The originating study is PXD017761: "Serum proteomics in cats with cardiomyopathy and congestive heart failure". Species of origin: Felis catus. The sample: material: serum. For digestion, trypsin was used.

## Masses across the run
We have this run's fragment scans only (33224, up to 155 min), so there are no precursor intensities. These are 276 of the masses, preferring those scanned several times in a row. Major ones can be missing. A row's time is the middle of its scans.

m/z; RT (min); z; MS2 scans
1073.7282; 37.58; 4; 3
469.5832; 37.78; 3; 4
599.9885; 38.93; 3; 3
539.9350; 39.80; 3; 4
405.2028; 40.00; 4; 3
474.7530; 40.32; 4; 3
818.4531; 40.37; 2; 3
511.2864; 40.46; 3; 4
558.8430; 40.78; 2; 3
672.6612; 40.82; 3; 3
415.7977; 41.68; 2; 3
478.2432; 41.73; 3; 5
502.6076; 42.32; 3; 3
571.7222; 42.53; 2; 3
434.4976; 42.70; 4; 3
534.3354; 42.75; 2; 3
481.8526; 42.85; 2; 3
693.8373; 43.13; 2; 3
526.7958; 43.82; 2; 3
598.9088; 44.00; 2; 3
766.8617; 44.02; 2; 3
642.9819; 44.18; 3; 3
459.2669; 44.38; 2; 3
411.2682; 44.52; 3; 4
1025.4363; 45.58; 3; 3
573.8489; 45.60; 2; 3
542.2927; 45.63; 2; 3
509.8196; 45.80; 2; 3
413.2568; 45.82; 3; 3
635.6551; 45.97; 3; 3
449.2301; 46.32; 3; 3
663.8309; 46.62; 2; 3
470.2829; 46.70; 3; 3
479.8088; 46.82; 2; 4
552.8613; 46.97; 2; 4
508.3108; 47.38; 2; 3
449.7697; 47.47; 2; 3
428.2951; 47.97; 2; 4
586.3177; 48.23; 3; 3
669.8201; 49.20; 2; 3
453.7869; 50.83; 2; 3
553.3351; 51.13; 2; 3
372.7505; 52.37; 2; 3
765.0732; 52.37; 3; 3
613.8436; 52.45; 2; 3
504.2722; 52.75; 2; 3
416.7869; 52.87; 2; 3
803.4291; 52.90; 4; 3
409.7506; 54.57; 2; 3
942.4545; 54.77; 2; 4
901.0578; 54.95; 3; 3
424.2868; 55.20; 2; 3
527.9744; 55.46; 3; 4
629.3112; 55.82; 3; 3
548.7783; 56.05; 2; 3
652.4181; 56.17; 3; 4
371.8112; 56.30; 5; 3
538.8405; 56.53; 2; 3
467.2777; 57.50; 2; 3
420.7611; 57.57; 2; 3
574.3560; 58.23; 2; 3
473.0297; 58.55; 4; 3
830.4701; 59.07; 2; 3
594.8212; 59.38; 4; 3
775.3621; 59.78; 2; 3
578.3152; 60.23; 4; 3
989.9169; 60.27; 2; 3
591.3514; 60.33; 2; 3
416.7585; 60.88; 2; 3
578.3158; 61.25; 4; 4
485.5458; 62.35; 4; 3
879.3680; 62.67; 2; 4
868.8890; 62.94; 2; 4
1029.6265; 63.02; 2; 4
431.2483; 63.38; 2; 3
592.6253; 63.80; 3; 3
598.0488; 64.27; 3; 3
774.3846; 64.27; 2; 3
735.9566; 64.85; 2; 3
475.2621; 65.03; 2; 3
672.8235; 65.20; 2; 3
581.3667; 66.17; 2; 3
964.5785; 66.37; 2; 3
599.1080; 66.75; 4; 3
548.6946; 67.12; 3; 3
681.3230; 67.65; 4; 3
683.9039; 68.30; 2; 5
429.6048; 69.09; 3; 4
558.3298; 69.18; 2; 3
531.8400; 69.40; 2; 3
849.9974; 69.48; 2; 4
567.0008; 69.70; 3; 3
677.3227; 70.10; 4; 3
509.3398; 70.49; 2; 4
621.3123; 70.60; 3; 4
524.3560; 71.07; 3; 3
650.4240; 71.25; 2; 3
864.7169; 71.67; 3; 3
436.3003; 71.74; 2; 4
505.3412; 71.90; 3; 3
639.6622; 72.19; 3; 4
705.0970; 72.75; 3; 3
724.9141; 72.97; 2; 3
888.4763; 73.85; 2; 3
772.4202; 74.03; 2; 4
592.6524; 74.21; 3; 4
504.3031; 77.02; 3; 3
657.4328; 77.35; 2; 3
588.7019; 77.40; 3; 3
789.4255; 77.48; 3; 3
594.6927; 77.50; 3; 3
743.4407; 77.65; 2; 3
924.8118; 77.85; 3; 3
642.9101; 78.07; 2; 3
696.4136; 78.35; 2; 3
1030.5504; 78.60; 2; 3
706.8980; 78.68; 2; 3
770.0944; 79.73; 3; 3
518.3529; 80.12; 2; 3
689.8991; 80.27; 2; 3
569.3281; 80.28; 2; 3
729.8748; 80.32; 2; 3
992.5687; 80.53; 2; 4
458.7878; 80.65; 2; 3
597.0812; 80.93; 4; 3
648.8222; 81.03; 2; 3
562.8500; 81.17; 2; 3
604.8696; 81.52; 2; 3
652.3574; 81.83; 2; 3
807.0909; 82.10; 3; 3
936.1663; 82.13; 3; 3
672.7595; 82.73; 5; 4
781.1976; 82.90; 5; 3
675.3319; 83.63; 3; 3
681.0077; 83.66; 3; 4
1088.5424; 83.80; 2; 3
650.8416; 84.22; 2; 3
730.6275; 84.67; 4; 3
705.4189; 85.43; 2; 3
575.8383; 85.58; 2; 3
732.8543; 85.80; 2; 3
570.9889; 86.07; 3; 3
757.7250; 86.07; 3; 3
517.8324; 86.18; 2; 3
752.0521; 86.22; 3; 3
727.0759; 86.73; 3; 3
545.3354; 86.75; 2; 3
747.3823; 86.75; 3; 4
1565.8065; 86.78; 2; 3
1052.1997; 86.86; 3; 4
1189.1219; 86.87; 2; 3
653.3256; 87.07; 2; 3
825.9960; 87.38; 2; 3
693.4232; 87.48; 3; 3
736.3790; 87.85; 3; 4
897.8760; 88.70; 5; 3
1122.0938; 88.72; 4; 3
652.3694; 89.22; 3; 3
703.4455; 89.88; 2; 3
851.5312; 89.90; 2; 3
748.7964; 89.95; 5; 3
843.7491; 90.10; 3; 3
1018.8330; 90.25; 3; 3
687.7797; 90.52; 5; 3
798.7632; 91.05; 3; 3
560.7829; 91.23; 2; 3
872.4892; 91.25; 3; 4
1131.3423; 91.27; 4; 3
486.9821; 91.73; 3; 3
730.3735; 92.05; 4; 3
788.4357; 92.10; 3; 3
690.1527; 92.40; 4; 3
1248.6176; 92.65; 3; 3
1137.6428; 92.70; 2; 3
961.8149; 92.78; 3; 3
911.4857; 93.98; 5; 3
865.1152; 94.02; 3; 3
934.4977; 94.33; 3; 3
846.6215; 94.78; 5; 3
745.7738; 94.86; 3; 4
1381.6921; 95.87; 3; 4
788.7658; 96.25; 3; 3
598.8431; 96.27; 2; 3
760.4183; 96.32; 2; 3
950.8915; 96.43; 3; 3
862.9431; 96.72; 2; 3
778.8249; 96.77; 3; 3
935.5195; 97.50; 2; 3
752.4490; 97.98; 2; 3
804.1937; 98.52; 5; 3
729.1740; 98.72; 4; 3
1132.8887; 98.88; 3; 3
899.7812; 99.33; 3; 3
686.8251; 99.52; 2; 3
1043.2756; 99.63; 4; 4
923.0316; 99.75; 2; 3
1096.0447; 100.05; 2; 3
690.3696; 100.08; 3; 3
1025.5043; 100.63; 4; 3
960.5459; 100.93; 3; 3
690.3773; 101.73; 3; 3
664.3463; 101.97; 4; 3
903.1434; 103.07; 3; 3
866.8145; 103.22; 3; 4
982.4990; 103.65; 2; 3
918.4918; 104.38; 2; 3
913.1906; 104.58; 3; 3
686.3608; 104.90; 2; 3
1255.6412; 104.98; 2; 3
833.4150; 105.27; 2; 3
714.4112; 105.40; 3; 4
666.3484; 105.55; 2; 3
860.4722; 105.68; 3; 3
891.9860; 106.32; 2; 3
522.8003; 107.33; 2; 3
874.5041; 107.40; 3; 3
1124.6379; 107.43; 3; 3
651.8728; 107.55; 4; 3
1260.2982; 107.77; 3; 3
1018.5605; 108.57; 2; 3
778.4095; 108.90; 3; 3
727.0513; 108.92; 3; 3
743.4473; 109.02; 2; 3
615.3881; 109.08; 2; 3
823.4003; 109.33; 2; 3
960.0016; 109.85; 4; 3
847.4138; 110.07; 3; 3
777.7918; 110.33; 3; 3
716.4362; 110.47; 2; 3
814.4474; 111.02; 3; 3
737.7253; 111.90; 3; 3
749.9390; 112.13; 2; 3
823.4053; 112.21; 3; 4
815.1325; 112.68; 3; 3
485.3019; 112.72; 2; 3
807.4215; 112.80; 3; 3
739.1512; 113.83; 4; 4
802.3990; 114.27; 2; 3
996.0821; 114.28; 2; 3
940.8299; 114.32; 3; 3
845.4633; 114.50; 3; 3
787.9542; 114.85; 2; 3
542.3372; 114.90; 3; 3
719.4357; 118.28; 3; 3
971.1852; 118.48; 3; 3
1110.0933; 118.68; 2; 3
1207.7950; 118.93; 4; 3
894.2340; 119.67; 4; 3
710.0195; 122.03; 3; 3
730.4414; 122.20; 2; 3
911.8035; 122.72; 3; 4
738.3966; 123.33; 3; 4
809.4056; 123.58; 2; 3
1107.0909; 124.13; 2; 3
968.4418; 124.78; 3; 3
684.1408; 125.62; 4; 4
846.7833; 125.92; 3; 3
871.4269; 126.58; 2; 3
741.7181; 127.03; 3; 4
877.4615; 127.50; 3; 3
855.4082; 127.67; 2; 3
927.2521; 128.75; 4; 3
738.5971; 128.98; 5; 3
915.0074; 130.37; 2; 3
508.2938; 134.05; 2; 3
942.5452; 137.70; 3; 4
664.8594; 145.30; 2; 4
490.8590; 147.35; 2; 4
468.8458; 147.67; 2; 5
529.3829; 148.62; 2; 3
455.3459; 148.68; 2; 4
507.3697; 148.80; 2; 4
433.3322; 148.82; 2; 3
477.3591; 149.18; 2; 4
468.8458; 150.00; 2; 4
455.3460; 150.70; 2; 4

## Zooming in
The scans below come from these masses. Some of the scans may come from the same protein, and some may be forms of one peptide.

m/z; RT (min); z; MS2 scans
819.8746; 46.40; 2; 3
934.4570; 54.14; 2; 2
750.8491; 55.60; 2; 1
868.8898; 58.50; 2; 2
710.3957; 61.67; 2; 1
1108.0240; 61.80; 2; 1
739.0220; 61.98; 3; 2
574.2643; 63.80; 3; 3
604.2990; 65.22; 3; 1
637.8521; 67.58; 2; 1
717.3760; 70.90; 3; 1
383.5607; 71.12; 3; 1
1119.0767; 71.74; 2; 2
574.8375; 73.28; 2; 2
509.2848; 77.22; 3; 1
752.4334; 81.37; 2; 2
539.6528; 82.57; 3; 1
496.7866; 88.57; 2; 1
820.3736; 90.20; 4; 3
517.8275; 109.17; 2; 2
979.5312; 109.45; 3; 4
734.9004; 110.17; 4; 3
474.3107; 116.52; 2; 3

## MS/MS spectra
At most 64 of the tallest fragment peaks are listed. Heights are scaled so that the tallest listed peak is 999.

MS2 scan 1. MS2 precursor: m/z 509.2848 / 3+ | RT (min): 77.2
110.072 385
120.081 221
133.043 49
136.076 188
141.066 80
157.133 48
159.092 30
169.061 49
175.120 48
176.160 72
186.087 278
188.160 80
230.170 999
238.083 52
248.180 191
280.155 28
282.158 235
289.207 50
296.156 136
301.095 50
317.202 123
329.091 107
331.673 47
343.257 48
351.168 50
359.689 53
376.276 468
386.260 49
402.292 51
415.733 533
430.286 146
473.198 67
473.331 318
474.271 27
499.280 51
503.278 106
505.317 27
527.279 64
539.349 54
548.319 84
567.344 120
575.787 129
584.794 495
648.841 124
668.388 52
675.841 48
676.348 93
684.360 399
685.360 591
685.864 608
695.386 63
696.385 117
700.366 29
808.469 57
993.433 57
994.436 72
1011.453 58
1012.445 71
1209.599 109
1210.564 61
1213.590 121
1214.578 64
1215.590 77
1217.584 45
Fragment annotation:
376.276 → y(1)
548.319 → y(3)
695.386 → y(4)
808.469 → y(5)
317.202 → b(1)
430.286 → b(2)
567.344 → b(3)
359.689 → b(4)^2
575.787 → b(8)^2
474.271 → y(2)-17
700.366 → b(4)-18
289.207 → a(1)
402.292 → a(2)
539.349 → a(3)
503.278 → parent-18^3
110.072 → imm(H)
120.081 → imm(F)
230.170 → intact tag
Match: (+229.16)-SLHELFGDK(+229.16) and a sodium ion in place of a proton (+21.982 Da), position not fixed by the fragments (0.90)
Protein: a variant or close relative of Albumin (ALB, P49064)

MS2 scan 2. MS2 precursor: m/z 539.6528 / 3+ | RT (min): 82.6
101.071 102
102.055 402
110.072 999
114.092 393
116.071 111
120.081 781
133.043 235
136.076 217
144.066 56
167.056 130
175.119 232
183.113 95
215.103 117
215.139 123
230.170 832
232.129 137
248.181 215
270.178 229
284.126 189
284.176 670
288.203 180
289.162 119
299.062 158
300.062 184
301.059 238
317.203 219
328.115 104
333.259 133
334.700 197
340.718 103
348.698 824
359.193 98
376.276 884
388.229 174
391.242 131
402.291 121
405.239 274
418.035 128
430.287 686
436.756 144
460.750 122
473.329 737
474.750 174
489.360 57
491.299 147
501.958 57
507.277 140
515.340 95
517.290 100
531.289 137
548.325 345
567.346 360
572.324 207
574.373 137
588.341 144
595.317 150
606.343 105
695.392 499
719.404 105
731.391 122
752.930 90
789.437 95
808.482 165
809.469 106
Against scan 1, the neutral mass is about 91.10 Da heavier. Shared peaks include scan 1's b(1), b(2) and b(3). Shifted by that mass, divided by the ion's charge: scan 1's b(4)^2 to 405.239 (b(5)^2 here).
Fragment annotation:
489.360 → y(2)
808.482 → y(5)
317.203 → b(1)
430.287 → b(2)
567.346 → b(3)
284.176 → b(3)^2
348.698 → b(4)^2
809.469 → b(5)
405.239 → b(5)^2
114.092 → y(1)-18
517.290 → y(7)-17^2
402.291 → a(2)
102.055 → imm(E)
110.072 → imm(H)
120.081 → imm(F)
230.170 → intact tag
Match: (+229.16)-SLHELFGDK(+229.16)L (0.99)
Protein: a variant or close relative of Albumin (ALB, P49064)

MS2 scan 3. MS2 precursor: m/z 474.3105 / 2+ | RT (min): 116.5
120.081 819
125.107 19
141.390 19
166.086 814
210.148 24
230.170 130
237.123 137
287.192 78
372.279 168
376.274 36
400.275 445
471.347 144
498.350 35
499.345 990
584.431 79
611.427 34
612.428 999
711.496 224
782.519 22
Fragment annotation:
166.086 → y(1)
237.123 → y(2)
287.192 → b(1)
400.275 → b(2)
499.345 → b(3)
612.428 → b(4)
711.496 → b(5)
372.279 → a(2)
471.347 → a(3)
584.431 → a(4)
120.081 → imm(F)
230.170 → intact tag
Match: (+229.16)-GLVLVAF (0.99)
Protein: Albumin (ALB, P49064)

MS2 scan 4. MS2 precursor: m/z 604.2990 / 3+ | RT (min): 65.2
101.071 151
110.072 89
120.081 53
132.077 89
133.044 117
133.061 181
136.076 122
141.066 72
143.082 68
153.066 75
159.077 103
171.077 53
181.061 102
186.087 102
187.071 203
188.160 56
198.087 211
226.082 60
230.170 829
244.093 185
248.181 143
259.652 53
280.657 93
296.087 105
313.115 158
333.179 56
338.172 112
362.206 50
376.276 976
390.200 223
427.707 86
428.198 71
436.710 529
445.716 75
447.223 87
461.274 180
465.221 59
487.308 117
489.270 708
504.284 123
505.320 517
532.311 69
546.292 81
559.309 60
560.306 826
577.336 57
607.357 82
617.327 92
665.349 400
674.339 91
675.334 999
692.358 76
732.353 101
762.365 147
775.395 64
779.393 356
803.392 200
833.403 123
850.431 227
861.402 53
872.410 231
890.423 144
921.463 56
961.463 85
Fragment annotation:
376.276 → y(1)
505.320 → y(2)
665.349 → y(3)
333.179 → y(3)^2
779.393 → y(4)
850.431 → y(5)
921.463 → y(6)
390.200 → b(1)
489.270 → b(2)
560.306 → b(3)
675.334 → b(4)
803.392 → b(5)
890.423 → b(6)
961.463 → b(7)
487.308 → y(2)-18
762.365 → y(4)-17
833.403 → y(5)-17
872.410 → b(6)-18
362.206 → a(1)
461.274 → a(2)
532.311 → a(3)
775.395 → a(5)
141.066 → internal-SA-18
143.082 → internal-AA
159.077 → internal-SA
186.087 → internal-AN
187.071 → internal-AD
244.093 → internal-DQ
101.071 → imm(Q)
133.044 → imm(C(cam))
230.170 → intact tag
Match: (+229.16)-C(+57.02)VADQSAANC(+57.02)EK(+229.16) (0.99)
Protein: Albumin (ALB, P49064)

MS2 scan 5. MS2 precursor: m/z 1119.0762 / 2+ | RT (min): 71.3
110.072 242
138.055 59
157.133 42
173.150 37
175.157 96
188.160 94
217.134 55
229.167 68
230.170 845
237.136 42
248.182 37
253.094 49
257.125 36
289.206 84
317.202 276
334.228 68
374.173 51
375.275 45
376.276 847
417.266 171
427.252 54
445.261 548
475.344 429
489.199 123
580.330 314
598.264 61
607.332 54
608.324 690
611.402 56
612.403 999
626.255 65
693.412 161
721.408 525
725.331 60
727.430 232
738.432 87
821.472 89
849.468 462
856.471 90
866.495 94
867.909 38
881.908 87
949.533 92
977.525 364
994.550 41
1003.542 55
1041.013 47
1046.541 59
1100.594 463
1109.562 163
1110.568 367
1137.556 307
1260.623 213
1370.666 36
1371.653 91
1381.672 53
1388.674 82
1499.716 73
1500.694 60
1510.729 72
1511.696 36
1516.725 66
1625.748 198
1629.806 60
Fragment annotation:
376.276 → y(1)
475.344 → y(2)
612.403 → y(3)
727.430 → y(4)
856.471 → y(5)
1003.542 → y(6)
1100.594 → y(7)
1260.623 → y(8)
1388.674 → y(9)
317.202 → b(1)
445.261 → b(2)
608.324 → b(3)
721.408 → b(4)
849.468 → b(5)
977.525 → b(6)
1137.556 → b(7)
1381.672 → b(9)
1510.729 → b(10)
1625.748 → b(11)
881.908 → b(12)^2
1370.666 → y(9)-18
1371.653 → y(9)-17
1499.716 → y(10)-17
427.252 → b(2)-18
289.206 → a(1)
417.266 → a(2)
580.330 → a(3)
693.412 → a(4)
821.472 → a(5)
949.533 → a(6)
1109.562 → a(7)
1110.568 → parent-17^2
237.136 → internal-HV
253.094 → internal-DH
257.125 → internal-QQ
374.173 → internal-PFE
489.199 → internal-PFED
626.255 → internal-PFEDH
725.331 → internal-PFEDHV
110.072 → imm(H)
230.170 → intact tag
Match: (+229.16)-SQYLQQC(+57.02)PFEDHVK(+229.16) (0.99)
Protein: Albumin (ALB, P49064)

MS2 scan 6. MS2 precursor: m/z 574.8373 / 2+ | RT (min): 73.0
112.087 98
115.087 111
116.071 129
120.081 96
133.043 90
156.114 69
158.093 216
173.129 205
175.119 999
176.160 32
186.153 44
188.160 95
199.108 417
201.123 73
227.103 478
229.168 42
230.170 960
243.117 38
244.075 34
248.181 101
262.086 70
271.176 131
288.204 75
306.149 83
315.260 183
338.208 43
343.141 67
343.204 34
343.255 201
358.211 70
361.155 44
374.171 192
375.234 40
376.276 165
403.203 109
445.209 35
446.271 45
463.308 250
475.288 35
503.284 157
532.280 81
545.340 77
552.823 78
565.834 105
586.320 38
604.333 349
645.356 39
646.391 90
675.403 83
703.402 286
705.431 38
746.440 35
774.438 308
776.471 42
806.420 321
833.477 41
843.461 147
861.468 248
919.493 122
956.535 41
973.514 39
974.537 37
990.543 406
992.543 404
Fragment annotation:
175.119 → y(1)
288.204 → y(2)
375.234 → y(3)
446.271 → y(4)
545.340 → y(5)
646.391 → y(6)
806.420 → y(7)
343.255 → b(1)
503.284 → b(2)
604.333 → b(3)
703.402 → b(4)
774.438 → b(5)
861.468 → b(6)
158.093 → y(1)-17
271.176 → y(2)-17
358.211 → y(3)-17
586.320 → b(3)-18
843.461 → b(6)-18
956.535 → b(7)-18
315.260 → a(1)
475.288 → a(2)
675.403 → a(4)
746.440 → a(5)
833.477 → a(6)
565.834 → parent-18^2
173.129 → internal-TV-28
201.123 → internal-TV
244.075 → internal-C(+57.02)T-18
262.086 → internal-C(+57.02)T
343.141 → internal-C(+57.02)TV-18
361.155 → internal-C(+57.02)TV
112.087 → imm(R-17)
133.043 → imm(C(cam))
230.170 → intact tag
Match: (+229.16)-LC(+57.02)TVASLR (0.99)
Protein: Albumin (ALB, P49064)

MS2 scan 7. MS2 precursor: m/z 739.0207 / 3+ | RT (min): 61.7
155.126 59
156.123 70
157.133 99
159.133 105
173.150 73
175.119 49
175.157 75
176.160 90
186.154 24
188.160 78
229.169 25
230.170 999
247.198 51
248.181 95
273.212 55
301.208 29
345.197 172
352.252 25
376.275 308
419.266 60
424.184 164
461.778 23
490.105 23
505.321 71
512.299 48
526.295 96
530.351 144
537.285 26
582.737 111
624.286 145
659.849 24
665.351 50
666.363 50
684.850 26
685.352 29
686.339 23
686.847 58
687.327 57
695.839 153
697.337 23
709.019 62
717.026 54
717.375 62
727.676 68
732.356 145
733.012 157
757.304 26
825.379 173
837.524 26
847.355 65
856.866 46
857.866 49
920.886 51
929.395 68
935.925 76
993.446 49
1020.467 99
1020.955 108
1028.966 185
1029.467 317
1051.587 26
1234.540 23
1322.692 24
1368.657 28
Fragment annotation:
376.275 → y(1)
505.321 → y(2)
665.351 → y(3)
825.379 → y(4)
582.737 → y(7)^2
757.304 → y(10)^2
935.925 → y(11)^2
624.286 → y(11)^3
345.197 → b(1)
461.778 → b(4)^2
1051.587 → b(5)
526.295 → b(5)^2
695.839 → b(8)^2
687.327 → b(8)-17^2
847.355 → b(10)-17^2
837.524 → a(3)
733.012 → parent-18^3
230.170 → intact tag
Match: (+229.16)-DK(+229.16)YGEMADC(+57.02)C(+57.02)EK(+229.16) with a sodium ion in place of a proton (+21.982 Da); the site is not settled (0.90)
Protein: Albumin (ALB, P49064)

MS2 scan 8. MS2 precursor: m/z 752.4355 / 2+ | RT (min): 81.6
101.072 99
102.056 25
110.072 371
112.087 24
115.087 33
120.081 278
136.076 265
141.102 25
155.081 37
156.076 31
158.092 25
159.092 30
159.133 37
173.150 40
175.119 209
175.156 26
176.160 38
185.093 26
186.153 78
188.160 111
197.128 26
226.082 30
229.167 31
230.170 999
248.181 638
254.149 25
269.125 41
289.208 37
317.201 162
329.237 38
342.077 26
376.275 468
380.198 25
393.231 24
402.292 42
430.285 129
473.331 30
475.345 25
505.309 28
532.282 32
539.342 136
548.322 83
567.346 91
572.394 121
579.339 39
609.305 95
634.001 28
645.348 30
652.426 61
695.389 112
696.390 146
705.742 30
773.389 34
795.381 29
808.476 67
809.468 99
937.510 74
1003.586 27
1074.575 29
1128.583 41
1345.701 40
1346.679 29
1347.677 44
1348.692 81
Relative to scan 1, this peptide measures about 21.98 Da lighter. Recurring here: that scan's b(1), b(2), b(3), y(1), y(3), y(4) and y(5).
Fragment annotation:
376.275 → y(1)
548.322 → y(3)
695.389 → y(4)
808.476 → y(5)
937.510 → y(6)
1074.575 → y(7)
317.201 → b(1)
430.285 → b(2)
567.346 → b(3)
696.390 → b(4)
809.468 → b(5)
1128.583 → b(8)
289.208 → a(1)
402.292 → a(2)
539.342 → a(3)
102.056 → imm(E)
110.072 → imm(H)
120.081 → imm(F)
230.170 → intact tag
Match: (+229.16)-SLHELFGDK(+229.16) (0.99)
Protein: a variant or close relative of Albumin (ALB, P49064)

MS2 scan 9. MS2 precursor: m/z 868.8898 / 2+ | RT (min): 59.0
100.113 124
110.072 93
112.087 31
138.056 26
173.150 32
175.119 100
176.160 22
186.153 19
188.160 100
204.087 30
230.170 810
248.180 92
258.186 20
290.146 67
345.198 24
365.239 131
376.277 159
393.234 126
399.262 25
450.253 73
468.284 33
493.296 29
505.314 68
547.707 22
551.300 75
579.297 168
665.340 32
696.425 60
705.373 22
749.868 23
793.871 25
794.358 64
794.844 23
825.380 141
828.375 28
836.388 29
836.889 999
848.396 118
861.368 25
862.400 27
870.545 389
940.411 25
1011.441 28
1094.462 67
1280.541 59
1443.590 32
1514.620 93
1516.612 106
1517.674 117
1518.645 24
Compared with scan 7, the neutral mass is about 478.28 Da lighter. Shared peaks include scan 7's y(1), y(2), y(3) and y(4).
Fragment annotation:
376.277 → y(1)
505.314 → y(2)
665.340 → y(3)
825.380 → y(4)
940.411 → y(5)
1011.441 → y(6)
393.234 → b(1)
450.253 → b(2)
579.297 → b(3)
1280.541 → y(9)-64
848.396 → b(6)-64
365.239 → a(1)
551.300 → a(3)
836.889 → parent-64^2
230.170 → intact tag
Match: (+229.16)-YGEM(+15.99)ADC(+57.02)C(+57.02)EK(+229.16) (0.99)
Protein: Albumin (ALB, P49064)

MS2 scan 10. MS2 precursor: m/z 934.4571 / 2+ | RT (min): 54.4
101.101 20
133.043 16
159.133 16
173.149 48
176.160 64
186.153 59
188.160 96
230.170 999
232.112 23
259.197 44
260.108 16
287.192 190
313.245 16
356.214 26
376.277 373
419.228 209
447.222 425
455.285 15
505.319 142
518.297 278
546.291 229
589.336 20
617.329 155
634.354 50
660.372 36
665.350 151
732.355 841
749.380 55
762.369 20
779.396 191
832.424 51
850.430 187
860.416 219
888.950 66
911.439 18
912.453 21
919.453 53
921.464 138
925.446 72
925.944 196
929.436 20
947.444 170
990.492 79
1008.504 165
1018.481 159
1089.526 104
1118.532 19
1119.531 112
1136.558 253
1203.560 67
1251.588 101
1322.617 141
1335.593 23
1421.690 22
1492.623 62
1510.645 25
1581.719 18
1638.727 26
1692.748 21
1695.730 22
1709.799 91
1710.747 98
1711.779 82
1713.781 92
Compared with scan 4, the neutral mass is about 57.02 Da heavier. Shared peaks include that scan's y(1), y(2), y(3), y(4), y(5) and y(6). Shifted by that mass: that scan's b(1) to 447.222 (b(2) here), b(2) to 546.291 (b(3) here), b(3) to 617.329 (b(4) here), b(4) to 732.355 (b(5) here), b(5) to 860.416 (b(6) here).
Fragment annotation:
376.277 → y(1)
505.319 → y(2)
665.350 → y(3)
779.396 → y(4)
850.430 → y(5)
921.464 → y(6)
1008.504 → y(7)
1136.558 → y(8)
1251.588 → y(9)
1322.617 → y(10)
1421.690 → y(11)
1581.719 → y(12)
287.192 → b(1)
447.222 → b(2)
546.291 → b(3)
617.329 → b(4)
732.355 → b(5)
860.416 → b(6)
947.444 → b(7)
1018.481 → b(8)
1089.526 → b(9)
1203.560 → b(10)
1492.623 → b(12)
762.369 → y(4)-17
832.424 → y(5)-18
990.492 → y(7)-18
1119.531 → y(8)-17
929.436 → b(7)-18
259.197 → a(1)
419.228 → a(2)
518.297 → a(3)
589.336 → a(4)
919.453 → a(7)
925.446 → parent-18^2
925.944 → parent-17^2
232.112 → internal-C(+57.02)V-28
260.108 → internal-C(+57.02)V
133.043 → imm(C(cam))
230.170 → intact tag
Match: (+229.16)-GC(+57.02)VADQSAANC(+57.02)EK(+229.16) (0.99)
Protein: Albumin (ALB, P49064)

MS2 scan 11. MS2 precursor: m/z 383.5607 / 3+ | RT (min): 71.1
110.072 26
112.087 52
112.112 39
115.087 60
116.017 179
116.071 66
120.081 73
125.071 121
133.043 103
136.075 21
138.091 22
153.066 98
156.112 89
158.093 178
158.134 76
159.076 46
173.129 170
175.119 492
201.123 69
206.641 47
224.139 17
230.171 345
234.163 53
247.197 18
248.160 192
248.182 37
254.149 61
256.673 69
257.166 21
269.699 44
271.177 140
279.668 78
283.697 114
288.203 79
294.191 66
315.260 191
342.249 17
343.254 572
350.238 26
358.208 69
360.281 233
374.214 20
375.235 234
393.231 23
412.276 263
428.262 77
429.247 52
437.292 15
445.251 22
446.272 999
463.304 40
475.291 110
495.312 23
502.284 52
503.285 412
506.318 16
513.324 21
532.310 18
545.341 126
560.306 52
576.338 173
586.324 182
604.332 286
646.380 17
The same neutral mass as scan 6, at another charge, but 2 min earlier. Recurring here: that scan's b(1), b(2), b(3), y(1), y(2), y(3), y(4) and y(5).
Fragment annotation:
175.119 → y(1)
288.203 → y(2)
375.235 → y(3)
446.272 → y(4)
545.341 → y(5)
343.254 → b(1)
503.285 → b(2)
604.332 → b(3)
158.093 → y(1)-17
271.177 → y(2)-17
358.208 → y(3)-17
428.262 → y(4)-18
429.247 → y(4)-17
586.324 → b(3)-18
315.260 → a(1)
475.291 → a(2)
576.338 → a(3)
159.076 → internal-AS
173.129 → internal-TV-28
201.123 → internal-TV
112.087 → imm(R-17)
133.043 → imm(C(cam))
230.171 → intact tag
Match: (+229.16)-LC(+57.02)TVASLR (0.99)
Protein: Albumin (ALB, P49064)

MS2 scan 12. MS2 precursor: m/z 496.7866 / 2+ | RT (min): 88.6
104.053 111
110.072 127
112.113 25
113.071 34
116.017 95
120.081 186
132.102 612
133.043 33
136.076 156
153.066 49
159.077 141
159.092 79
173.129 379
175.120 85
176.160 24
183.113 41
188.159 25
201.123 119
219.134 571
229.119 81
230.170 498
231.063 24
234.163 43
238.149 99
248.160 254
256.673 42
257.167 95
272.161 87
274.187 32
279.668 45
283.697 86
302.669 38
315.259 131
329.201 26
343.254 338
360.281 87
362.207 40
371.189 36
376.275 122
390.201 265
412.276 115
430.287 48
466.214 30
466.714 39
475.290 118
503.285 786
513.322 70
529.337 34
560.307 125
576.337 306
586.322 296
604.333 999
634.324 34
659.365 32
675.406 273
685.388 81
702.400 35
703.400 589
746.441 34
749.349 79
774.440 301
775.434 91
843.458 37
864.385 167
Relative to scan 6, this peptide measures about 156.10 Da lighter. Shared peaks include that scan's b(1), b(2), b(3), b(4) and b(5). Moved by the same mass: scan 6's y(2) to 132.102 (y(1) here), y(3) to 219.134 (y(2) here).
Fragment annotation:
132.102 → y(1)
219.134 → y(2)
343.254 → b(1)
503.285 → b(2)
604.333 → b(3)
703.400 → b(4)
774.440 → b(5)
201.123 → y(2)-18
272.161 → y(3)-18
586.322 → b(3)-18
685.388 → b(4)-18
843.458 → b(6)-18
315.259 → a(1)
475.290 → a(2)
576.337 → a(3)
675.406 → a(4)
746.441 → a(5)
159.077 → internal-AS
133.043 → imm(C(cam))
230.170 → intact tag
Match: (+229.16)-LC(+57.02)TVASL (0.99)
Protein: Albumin (ALB, P49064)

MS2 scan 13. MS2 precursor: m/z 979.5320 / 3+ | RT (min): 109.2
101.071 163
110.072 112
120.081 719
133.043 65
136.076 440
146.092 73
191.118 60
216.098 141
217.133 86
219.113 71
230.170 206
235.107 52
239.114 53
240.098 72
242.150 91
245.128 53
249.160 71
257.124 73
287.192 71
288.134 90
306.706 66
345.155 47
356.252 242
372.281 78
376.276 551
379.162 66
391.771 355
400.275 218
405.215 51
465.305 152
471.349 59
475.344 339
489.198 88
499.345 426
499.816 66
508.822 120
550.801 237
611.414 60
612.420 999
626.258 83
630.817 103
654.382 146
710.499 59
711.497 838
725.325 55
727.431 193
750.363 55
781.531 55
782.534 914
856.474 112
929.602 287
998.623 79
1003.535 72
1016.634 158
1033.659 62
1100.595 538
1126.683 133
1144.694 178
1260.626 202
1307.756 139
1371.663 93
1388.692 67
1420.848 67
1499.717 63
Compared with scan 5, the neutral mass is about 699.44 Da heavier. Shared peaks include scan 5's y(1), y(2), y(4), y(5), y(6), y(7), y(8) and y(9). Shifted by that mass: scan 5's b(1) to 1016.634 (b(8) here), b(2) to 1144.694 (b(9) here), b(3) to 1307.756 (b(10) here), b(4) to 1420.848 (b(11) here).
Fragment annotation:
376.276 → y(1)
475.344 → y(2)
306.706 → y(3)^2
727.431 → y(4)
856.474 → y(5)
1003.535 → y(6)
1100.595 → y(7)
550.801 → y(7)^2
1260.626 → y(8)
630.817 → y(8)^2
1388.692 → y(9)
287.192 → b(1)
400.275 → b(2)
499.345 → b(3)
711.497 → b(5)
782.534 → b(6)
929.602 → b(7)
1016.634 → b(8)
1144.694 → b(9)
1307.756 → b(10)
1420.848 → b(11)
1371.663 → y(9)-17
1499.717 → y(10)-17
750.363 → y(10)-17^2
998.623 → b(8)-18
1126.683 → b(9)-18
372.281 → a(2)
471.349 → a(3)
191.118 → internal-AF-28
216.098 → internal-SQ
217.133 → internal-PF-28
219.113 → internal-AF
235.107 → internal-FS
242.150 → internal-LQ
245.128 → internal-PF
257.124 → internal-QQ
379.162 → internal-SQY
405.215 → internal-QYL
489.198 → internal-PFED
626.258 → internal-PFEDH
725.325 → internal-PFEDHV
101.071 → imm(Q)
110.072 → imm(H)
120.081 → imm(F)
133.043 → imm(C(cam))
136.076 → imm(Y)
230.170 → intact tag
Match: (+229.16)-GLVLVAFSQYLQQC(+57.02)PFEDHVK(+229.16) (0.99)
Protein: Albumin (ALB, P49064)

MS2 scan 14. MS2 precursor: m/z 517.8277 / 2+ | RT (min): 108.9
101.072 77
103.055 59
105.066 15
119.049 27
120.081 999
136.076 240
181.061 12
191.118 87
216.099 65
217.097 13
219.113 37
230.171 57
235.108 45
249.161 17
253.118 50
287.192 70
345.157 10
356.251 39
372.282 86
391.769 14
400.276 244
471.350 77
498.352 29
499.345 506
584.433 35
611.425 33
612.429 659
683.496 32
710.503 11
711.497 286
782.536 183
Relative to scan 3, this peptide measures about 87.03 Da heavier. Shared peaks include scan 3's b(1), b(2), b(3), b(4) and b(5). Shifted by that mass: scan 3's y(1) to 253.118 (y(2) here).
Fragment annotation:
253.118 → y(2)
287.192 → b(1)
400.276 → b(2)
499.345 → b(3)
612.429 → b(4)
711.497 → b(5)
782.536 → b(6)
235.108 → y(2)-18
372.282 → a(2)
471.350 → a(3)
584.433 → a(4)
191.118 → internal-AF-28
219.113 → internal-AF
120.081 → imm(F)
230.171 → intact tag
Match: (+229.16)-GLVLVAFS (0.99)
Protein: Albumin (ALB, P49064)

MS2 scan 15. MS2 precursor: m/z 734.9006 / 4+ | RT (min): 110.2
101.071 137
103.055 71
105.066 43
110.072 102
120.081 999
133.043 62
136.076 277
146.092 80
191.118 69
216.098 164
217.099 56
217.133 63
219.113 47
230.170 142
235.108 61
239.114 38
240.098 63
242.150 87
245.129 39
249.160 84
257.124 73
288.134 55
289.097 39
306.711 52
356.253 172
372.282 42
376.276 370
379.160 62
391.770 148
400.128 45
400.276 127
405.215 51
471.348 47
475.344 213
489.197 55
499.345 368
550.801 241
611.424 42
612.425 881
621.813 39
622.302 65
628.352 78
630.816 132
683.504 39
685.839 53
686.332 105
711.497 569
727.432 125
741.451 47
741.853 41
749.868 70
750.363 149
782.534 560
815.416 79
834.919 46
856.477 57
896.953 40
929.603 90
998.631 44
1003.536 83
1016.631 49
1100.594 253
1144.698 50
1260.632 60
The same neutral mass as scan 13, in a different charge state. Recurring here: that scan's y(2), y(4), y(5), y(6), y(7), y(7)^2, y(8) and y(8)^2.
Fragment annotation:
376.276 → y(1)
475.344 → y(2)
727.432 → y(4)
856.477 → y(5)
1003.536 → y(6)
1100.594 → y(7)
550.801 → y(7)^2
1260.632 → y(8)
630.816 → y(8)^2
815.416 → y(11)^2
896.953 → y(12)^2
400.276 → b(2)
499.345 → b(3)
612.425 → b(4)
711.497 → b(5)
782.534 → b(6)
929.603 → b(7)
1016.631 → b(8)
1144.698 → b(9)
621.813 → y(8)-18^2
622.302 → y(8)-17^2
685.839 → y(9)-18^2
686.332 → y(9)-17^2
749.868 → y(10)-18^2
750.363 → y(10)-17^2
998.631 → b(8)-18
372.282 → a(2)
471.348 → a(3)
683.504 → a(5)
191.118 → internal-AF-28
216.098 → internal-SQ
217.099 → internal-FS-18
217.133 → internal-PF-28
219.113 → internal-AF
235.108 → internal-FS
242.150 → internal-LQ
245.129 → internal-PF
257.124 → internal-QQ
289.097 → internal-QC(+57.02)
379.160 → internal-SQY
405.215 → internal-QYL
489.197 → internal-PFED
101.071 → imm(Q)
110.072 → imm(H)
120.081 → imm(F)
133.043 → imm(C(cam))
136.076 → imm(Y)
230.170 → intact tag
Match: (+229.16)-GLVLVAFSQYLQQC(+57.02)PFEDHVK(+229.16) (0.99)
Protein: Albumin (ALB, P49064)

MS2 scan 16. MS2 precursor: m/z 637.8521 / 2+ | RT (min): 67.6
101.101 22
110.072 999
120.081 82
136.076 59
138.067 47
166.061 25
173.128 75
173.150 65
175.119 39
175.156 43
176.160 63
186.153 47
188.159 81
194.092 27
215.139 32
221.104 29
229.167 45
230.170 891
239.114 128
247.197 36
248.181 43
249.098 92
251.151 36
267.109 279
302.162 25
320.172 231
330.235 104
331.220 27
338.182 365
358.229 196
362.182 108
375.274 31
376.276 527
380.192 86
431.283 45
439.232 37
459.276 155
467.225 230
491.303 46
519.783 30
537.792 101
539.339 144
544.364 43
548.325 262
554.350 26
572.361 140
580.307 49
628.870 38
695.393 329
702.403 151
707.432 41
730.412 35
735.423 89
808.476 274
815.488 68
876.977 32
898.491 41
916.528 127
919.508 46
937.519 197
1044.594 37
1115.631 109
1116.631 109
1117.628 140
Compared with scan 8, the neutral mass is about 229.17 Da lighter. The peaks in common include scan 8's y(1), y(3), y(4), y(5) and y(6). Shifted by that mass: that scan's b(3) to 338.182, b(4) to 467.225, b(5) to 580.307.
Fragment annotation:
376.276 → y(1)
491.303 → y(2)
548.325 → y(3)
695.393 → y(4)
808.476 → y(5)
937.519 → y(6)
537.792 → y(7)^2
338.182 → b(3)
467.225 → b(4)
580.307 → b(5)
919.508 → y(6)-18
320.172 → b(3)-18
173.128 → a(2)
439.232 → a(4)
239.114 → internal-HE-28
249.098 → internal-HE-18
251.151 → internal-LH
267.109 → internal-HE
362.182 → internal-LHE-18
380.192 → internal-LHE
110.072 → imm(H)
120.081 → imm(F)
230.170 → intact tag
Match: SLHELFGDK(+229.16) (0.99)
Protein: a variant or close relative of Albumin (ALB, P49064)

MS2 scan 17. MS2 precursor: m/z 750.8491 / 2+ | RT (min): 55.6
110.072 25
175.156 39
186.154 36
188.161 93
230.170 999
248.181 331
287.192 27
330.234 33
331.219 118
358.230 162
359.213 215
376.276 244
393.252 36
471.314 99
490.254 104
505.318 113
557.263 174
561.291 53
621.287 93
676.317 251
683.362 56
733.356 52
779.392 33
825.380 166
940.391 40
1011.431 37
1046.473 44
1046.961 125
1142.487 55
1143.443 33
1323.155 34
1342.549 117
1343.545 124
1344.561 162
Relative to scan 9, the neutral mass is about 236.08 Da lighter. The peaks in common include scan 9's y(1), y(2) and y(4).
Fragment annotation:
376.276 → y(1)
505.318 → y(2)
825.380 → y(4)
1142.487 → y(7)
359.213 → b(1)
490.254 → b(2)
561.291 → b(3)
676.317 → b(4)
331.219 → a(1)
230.170 → intact tag
Match: (+229.16)-EMADC(+57.02)C(+57.02)EK(+229.16) (0.99)
Protein: Albumin (ALB, P49064)

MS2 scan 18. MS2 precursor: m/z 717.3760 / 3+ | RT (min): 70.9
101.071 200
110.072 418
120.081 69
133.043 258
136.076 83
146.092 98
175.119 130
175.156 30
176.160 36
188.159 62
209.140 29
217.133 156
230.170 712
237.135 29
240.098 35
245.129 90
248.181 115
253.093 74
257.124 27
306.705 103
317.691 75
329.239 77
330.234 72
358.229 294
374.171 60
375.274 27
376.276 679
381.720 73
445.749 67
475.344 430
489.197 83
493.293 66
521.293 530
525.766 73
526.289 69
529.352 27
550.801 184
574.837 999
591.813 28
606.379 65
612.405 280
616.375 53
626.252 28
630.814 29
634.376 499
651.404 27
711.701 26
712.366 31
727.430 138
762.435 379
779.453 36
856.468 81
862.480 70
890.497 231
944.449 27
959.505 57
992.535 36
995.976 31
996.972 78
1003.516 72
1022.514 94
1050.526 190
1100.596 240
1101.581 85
Against scan 5, this peptide measures about 87.03 Da lighter. Shared peaks include that scan's y(1), y(2), y(3), y(4), y(5) and y(7). Moved by the same mass: scan 5's b(2) to 358.229 (b(1) here), b(3) to 521.293 (b(2) here), b(4) to 634.376 (b(3) here), b(5) to 762.435 (b(4) here), b(6) to 890.497 (b(5) here).
Fragment annotation:
376.276 → y(1)
475.344 → y(2)
612.405 → y(3)
306.705 → y(3)^2
727.430 → y(4)
856.468 → y(5)
1100.596 → y(7)
550.801 → y(7)^2
630.814 → y(8)^2
358.229 → b(1)
521.293 → b(2)
634.376 → b(3)
762.435 → b(4)
890.497 → b(5)
1050.526 → b(6)
330.234 → a(1)
493.293 → a(2)
606.379 → a(3)
711.701 → parent-17^3
209.140 → internal-HV-28
217.133 → internal-PF-28
237.135 → internal-HV
245.129 → internal-PF
253.093 → internal-DH
257.124 → internal-QQ
374.171 → internal-PFE
489.197 → internal-PFED
101.071 → imm(Q)
110.072 → imm(H)
120.081 → imm(F)
133.043 → imm(C(cam))
136.076 → imm(Y)
230.170 → intact tag
Match: (+229.16)-QYLQQC(+57.02)PFEDHVK(+229.16) (0.99)
Protein: Albumin (ALB, P49064)

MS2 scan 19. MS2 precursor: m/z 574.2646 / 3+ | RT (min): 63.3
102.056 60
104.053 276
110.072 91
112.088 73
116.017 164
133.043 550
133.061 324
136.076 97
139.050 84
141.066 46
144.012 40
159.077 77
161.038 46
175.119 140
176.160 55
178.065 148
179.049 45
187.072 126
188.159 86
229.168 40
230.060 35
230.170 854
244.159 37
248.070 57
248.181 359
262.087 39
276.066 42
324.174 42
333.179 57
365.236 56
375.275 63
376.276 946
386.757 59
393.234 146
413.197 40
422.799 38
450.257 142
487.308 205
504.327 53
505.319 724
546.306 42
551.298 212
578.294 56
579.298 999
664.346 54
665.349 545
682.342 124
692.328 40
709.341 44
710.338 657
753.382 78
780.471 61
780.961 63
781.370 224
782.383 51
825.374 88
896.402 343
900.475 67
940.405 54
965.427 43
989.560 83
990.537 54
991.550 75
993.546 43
Against scan 9, the neutral mass is about 15.99 Da lighter. The peaks in common include that scan's b(1), b(2), b(3), y(1), y(2), y(3), y(4) and y(5).
Fragment annotation:
376.276 → y(1)
505.319 → y(2)
665.349 → y(3)
333.179 → y(3)^2
825.374 → y(4)
413.197 → y(4)^2
940.405 → y(5)
393.234 → b(1)
450.257 → b(2)
579.298 → b(3)
710.338 → b(4)
781.370 → b(5)
896.402 → b(6)
487.308 → y(2)-18
244.159 → y(2)-18^2
324.174 → y(3)-18^2
692.328 → b(4)-18
365.236 → a(1)
551.298 → a(3)
682.342 → a(4)
753.382 → a(5)
159.077 → internal-GE-28
187.072 → internal-GE
248.070 → internal-DC(+57.02)-28
276.066 → internal-DC(+57.02)
102.056 → imm(E)
104.053 → imm(M)
133.043 → imm(C(cam))
136.076 → imm(Y)
230.170 → intact tag
Match: (+229.16)-YGEMADC(+57.02)C(+57.02)EK(+229.16) (0.99)
Protein: Albumin (ALB, P49064)

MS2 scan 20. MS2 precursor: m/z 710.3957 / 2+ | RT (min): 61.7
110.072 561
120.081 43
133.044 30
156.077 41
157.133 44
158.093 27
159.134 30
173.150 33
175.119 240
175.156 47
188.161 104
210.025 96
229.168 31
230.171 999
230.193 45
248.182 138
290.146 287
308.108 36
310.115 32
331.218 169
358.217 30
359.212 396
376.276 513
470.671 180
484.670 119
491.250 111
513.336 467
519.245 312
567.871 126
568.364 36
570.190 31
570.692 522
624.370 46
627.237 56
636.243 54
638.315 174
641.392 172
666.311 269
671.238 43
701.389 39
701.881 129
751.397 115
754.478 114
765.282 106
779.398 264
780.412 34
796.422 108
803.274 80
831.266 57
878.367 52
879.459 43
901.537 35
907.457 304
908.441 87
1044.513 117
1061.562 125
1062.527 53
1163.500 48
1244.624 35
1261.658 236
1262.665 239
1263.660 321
Fragment annotation:
376.276 → y(1)
513.336 → y(2)
641.392 → y(3)
754.478 → y(4)
901.537 → y(5)
1061.562 → y(6)
359.212 → b(1)
519.245 → b(2)
666.311 → b(3)
779.398 → b(4)
907.457 → b(5)
1044.513 → b(6)
624.370 → y(3)-17
331.218 → a(1)
491.250 → a(2)
638.315 → a(3)
751.397 → a(4)
879.459 → a(5)
701.389 → parent-18^2
701.881 → parent-17^2
308.108 → internal-C(+57.02)F
110.072 → imm(H)
120.081 → imm(F)
133.044 → imm(C(cam))
230.171 → intact tag
Match: (+229.16)-EC(+57.02)FLQHK(+229.16) (0.99)
Protein: Albumin (ALB, P49064)

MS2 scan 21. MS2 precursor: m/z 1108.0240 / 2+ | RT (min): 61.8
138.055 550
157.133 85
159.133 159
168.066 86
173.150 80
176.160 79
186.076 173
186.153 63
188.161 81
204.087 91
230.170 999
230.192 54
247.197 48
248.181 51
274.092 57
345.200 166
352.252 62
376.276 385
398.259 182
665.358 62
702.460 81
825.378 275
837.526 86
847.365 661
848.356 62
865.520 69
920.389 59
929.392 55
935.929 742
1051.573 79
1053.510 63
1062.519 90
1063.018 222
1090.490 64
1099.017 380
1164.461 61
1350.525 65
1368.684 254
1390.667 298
Same neutral mass as scan 7, at another charge and at about the same time. Recurring here: that scan's b(1), b(5), y(1), y(3), y(4) and y(11)^2.
Fragment annotation:
376.276 → y(1)
665.358 → y(3)
825.378 → y(4)
1164.461 → y(7)
1350.525 → y(9)
935.929 → y(11)^2
345.200 → b(1)
702.460 → b(2)
865.520 → b(3)
1051.573 → b(5)
1390.667 → b(8)
920.389 → b(11)^2
847.365 → b(10)-17^2
837.526 → a(3)
1099.017 → parent-18^2
230.170 → intact tag
Match: (+229.16)-DK(+229.16)YGEMADC(+57.02)C(+57.02)EK(+229.16) + a sodium ion in place of a proton (+21.982 Da) (site open) (0.90)
Protein: Albumin (ALB, P49064)

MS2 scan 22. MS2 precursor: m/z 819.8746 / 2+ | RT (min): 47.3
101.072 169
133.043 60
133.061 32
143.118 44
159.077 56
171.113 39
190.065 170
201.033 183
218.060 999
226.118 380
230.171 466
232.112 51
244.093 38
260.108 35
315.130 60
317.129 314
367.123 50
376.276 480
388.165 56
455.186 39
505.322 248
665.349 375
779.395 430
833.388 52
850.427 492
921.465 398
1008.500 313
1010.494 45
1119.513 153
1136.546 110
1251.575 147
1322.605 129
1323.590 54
Compared with scan 10, this peptide measures about 229.16 Da lighter. Shared peaks include scan 10's y(3), y(4), y(5), y(6), y(7), y(8), y(9) and y(10). Moved by the same mass: that scan's b(2) to 218.060, b(3) to 317.129, b(4) to 388.165.
Fragment annotation:
376.276 → y(1)
505.322 → y(2)
665.349 → y(3)
779.395 → y(4)
850.427 → y(5)
921.465 → y(6)
1008.500 → y(7)
1136.546 → y(8)
1251.575 → y(9)
1322.605 → y(10)
218.060 → b(2)
317.129 → b(3)
388.165 → b(4)
190.065 → a(2)
143.118 → internal-VA-28
159.077 → internal-SA
171.113 → internal-VA
232.112 → internal-C(+57.02)V-28
244.093 → internal-DQ
260.108 → internal-C(+57.02)V
315.130 → internal-ADQ
101.072 → imm(Q)
133.043 → imm(C(cam))
230.171 → intact tag
Match: GC(+57.02)VADQSAANC(+57.02)EK(+229.16) (0.99)
Protein: Albumin (ALB, P49064)

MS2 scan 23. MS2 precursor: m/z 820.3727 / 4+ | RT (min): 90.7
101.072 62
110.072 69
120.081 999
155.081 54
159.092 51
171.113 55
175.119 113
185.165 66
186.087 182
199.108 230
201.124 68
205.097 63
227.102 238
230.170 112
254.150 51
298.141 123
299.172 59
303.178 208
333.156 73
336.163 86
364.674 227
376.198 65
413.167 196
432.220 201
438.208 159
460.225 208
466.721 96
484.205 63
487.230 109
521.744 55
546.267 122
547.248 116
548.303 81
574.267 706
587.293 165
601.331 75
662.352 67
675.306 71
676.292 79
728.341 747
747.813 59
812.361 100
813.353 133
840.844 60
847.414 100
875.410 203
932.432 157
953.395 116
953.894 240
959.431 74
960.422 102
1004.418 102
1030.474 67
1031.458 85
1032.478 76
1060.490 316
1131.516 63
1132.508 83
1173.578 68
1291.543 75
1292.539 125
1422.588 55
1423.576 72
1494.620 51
Fragment annotation:
175.119 → y(1)
303.178 → y(2)
432.220 → y(3)
546.267 → y(4)
675.306 → y(5)
812.361 → y(6)
959.431 → y(7)
1030.474 → y(8)
1131.516 → y(9)
1291.543 → y(10)
1422.588 → y(11)
953.395 → y(16)^2
460.225 → b(2)
574.267 → b(3)
728.341 → b(5)
875.410 → b(6)
932.432 → b(7)
1060.490 → b(8)
1173.578 → b(9)
847.414 → a(6)
155.081 → internal-PG
171.113 → internal-TP-28
186.087 → internal-GQ
199.108 → internal-TP
201.124 → internal-VT
205.097 → internal-GF
227.102 → internal-PE
298.141 → internal-PEA
299.172 → internal-GQL
333.156 → internal-FGQ
413.167 → internal-PEAD
484.205 → internal-PEADA
487.230 → internal-PGFGQ
101.072 → imm(Q)
110.072 → imm(H)
120.081 → imm(F)
230.170 → intact tag
953.894 → y(16)^2 iso1
Match: (+229.16)-DDNPGFGQLVTPEADAMC(+57.02)TAFHENEQR (0.99)
Protein: Albumin (ALB, P49064)

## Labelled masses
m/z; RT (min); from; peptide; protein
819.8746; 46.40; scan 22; GC(+57.02)VADQSAANC(+57.02)EK(+229.16); ALB
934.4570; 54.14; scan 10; (+229.16)-GC(+57.02)VADQSAANC(+57.02)EK(+229.16); ALB
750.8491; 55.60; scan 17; (+229.16)-EMADC(+57.02)C(+57.02)EK(+229.16); ALB
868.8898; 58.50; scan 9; (+229.16)-YGEM(+15.99)ADC(+57.02)C(+57.02)EK(+229.16); ALB
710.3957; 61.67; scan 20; (+229.16)-EC(+57.02)FLQHK(+229.16); ALB
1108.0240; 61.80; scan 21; (+229.16)-DK(+229.16)YGEMADC(+57.02)C(+57.02)EK(+229.16), carrying a sodium ion in place of a proton (+21.982 Da) at an undetermined site; ALB
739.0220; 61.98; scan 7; (+229.16)-DK(+229.16)YGEMADC(+57.02)C(+57.02)EK(+229.16) with a sodium ion in place of a proton (+21.982 Da); the site is not settled; ALB
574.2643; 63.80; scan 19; (+229.16)-YGEMADC(+57.02)C(+57.02)EK(+229.16); ALB
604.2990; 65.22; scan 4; (+229.16)-C(+57.02)VADQSAANC(+57.02)EK(+229.16); ALB
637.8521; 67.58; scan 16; SLHELFGDK(+229.16); a variant or close relative of ALB
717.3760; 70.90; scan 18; (+229.16)-QYLQQC(+57.02)PFEDHVK(+229.16); ALB
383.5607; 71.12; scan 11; (+229.16)-LC(+57.02)TVASLR; ALB
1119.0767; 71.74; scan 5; (+229.16)-SQYLQQC(+57.02)PFEDHVK(+229.16); ALB
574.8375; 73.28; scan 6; (+229.16)-LC(+57.02)TVASLR; ALB
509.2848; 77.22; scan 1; (+229.16)-SLHELFGDK(+229.16), carrying a sodium ion in place of a proton (+21.982 Da) at an undetermined site; a variant or close relative of ALB
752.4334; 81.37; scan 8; (+229.16)-SLHELFGDK(+229.16); a variant or close relative of ALB
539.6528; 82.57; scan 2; (+229.16)-SLHELFGDK(+229.16)L; a variant or close relative of ALB
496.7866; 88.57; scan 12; (+229.16)-LC(+57.02)TVASL; ALB
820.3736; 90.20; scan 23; (+229.16)-DDNPGFGQLVTPEADAMC(+57.02)TAFHENEQR; ALB
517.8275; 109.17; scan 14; (+229.16)-GLVLVAFS; ALB
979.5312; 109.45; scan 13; (+229.16)-GLVLVAFSQYLQQC(+57.02)PFEDHVK(+229.16); ALB
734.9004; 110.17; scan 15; (+229.16)-GLVLVAFSQYLQQC(+57.02)PFEDHVK(+229.16); ALB
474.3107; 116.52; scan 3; (+229.16)-GLVLVAF; ALB

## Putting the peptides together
- Scans 1, 2, 3, 4, 5, 6, 7, 8, 9, 10, 11, 12, 13, 14, 15, 16, 17, 18, 19, 20, 21, 22 and 23: 16 peptides of Albumin (ALB, P49064) or of its close relatives.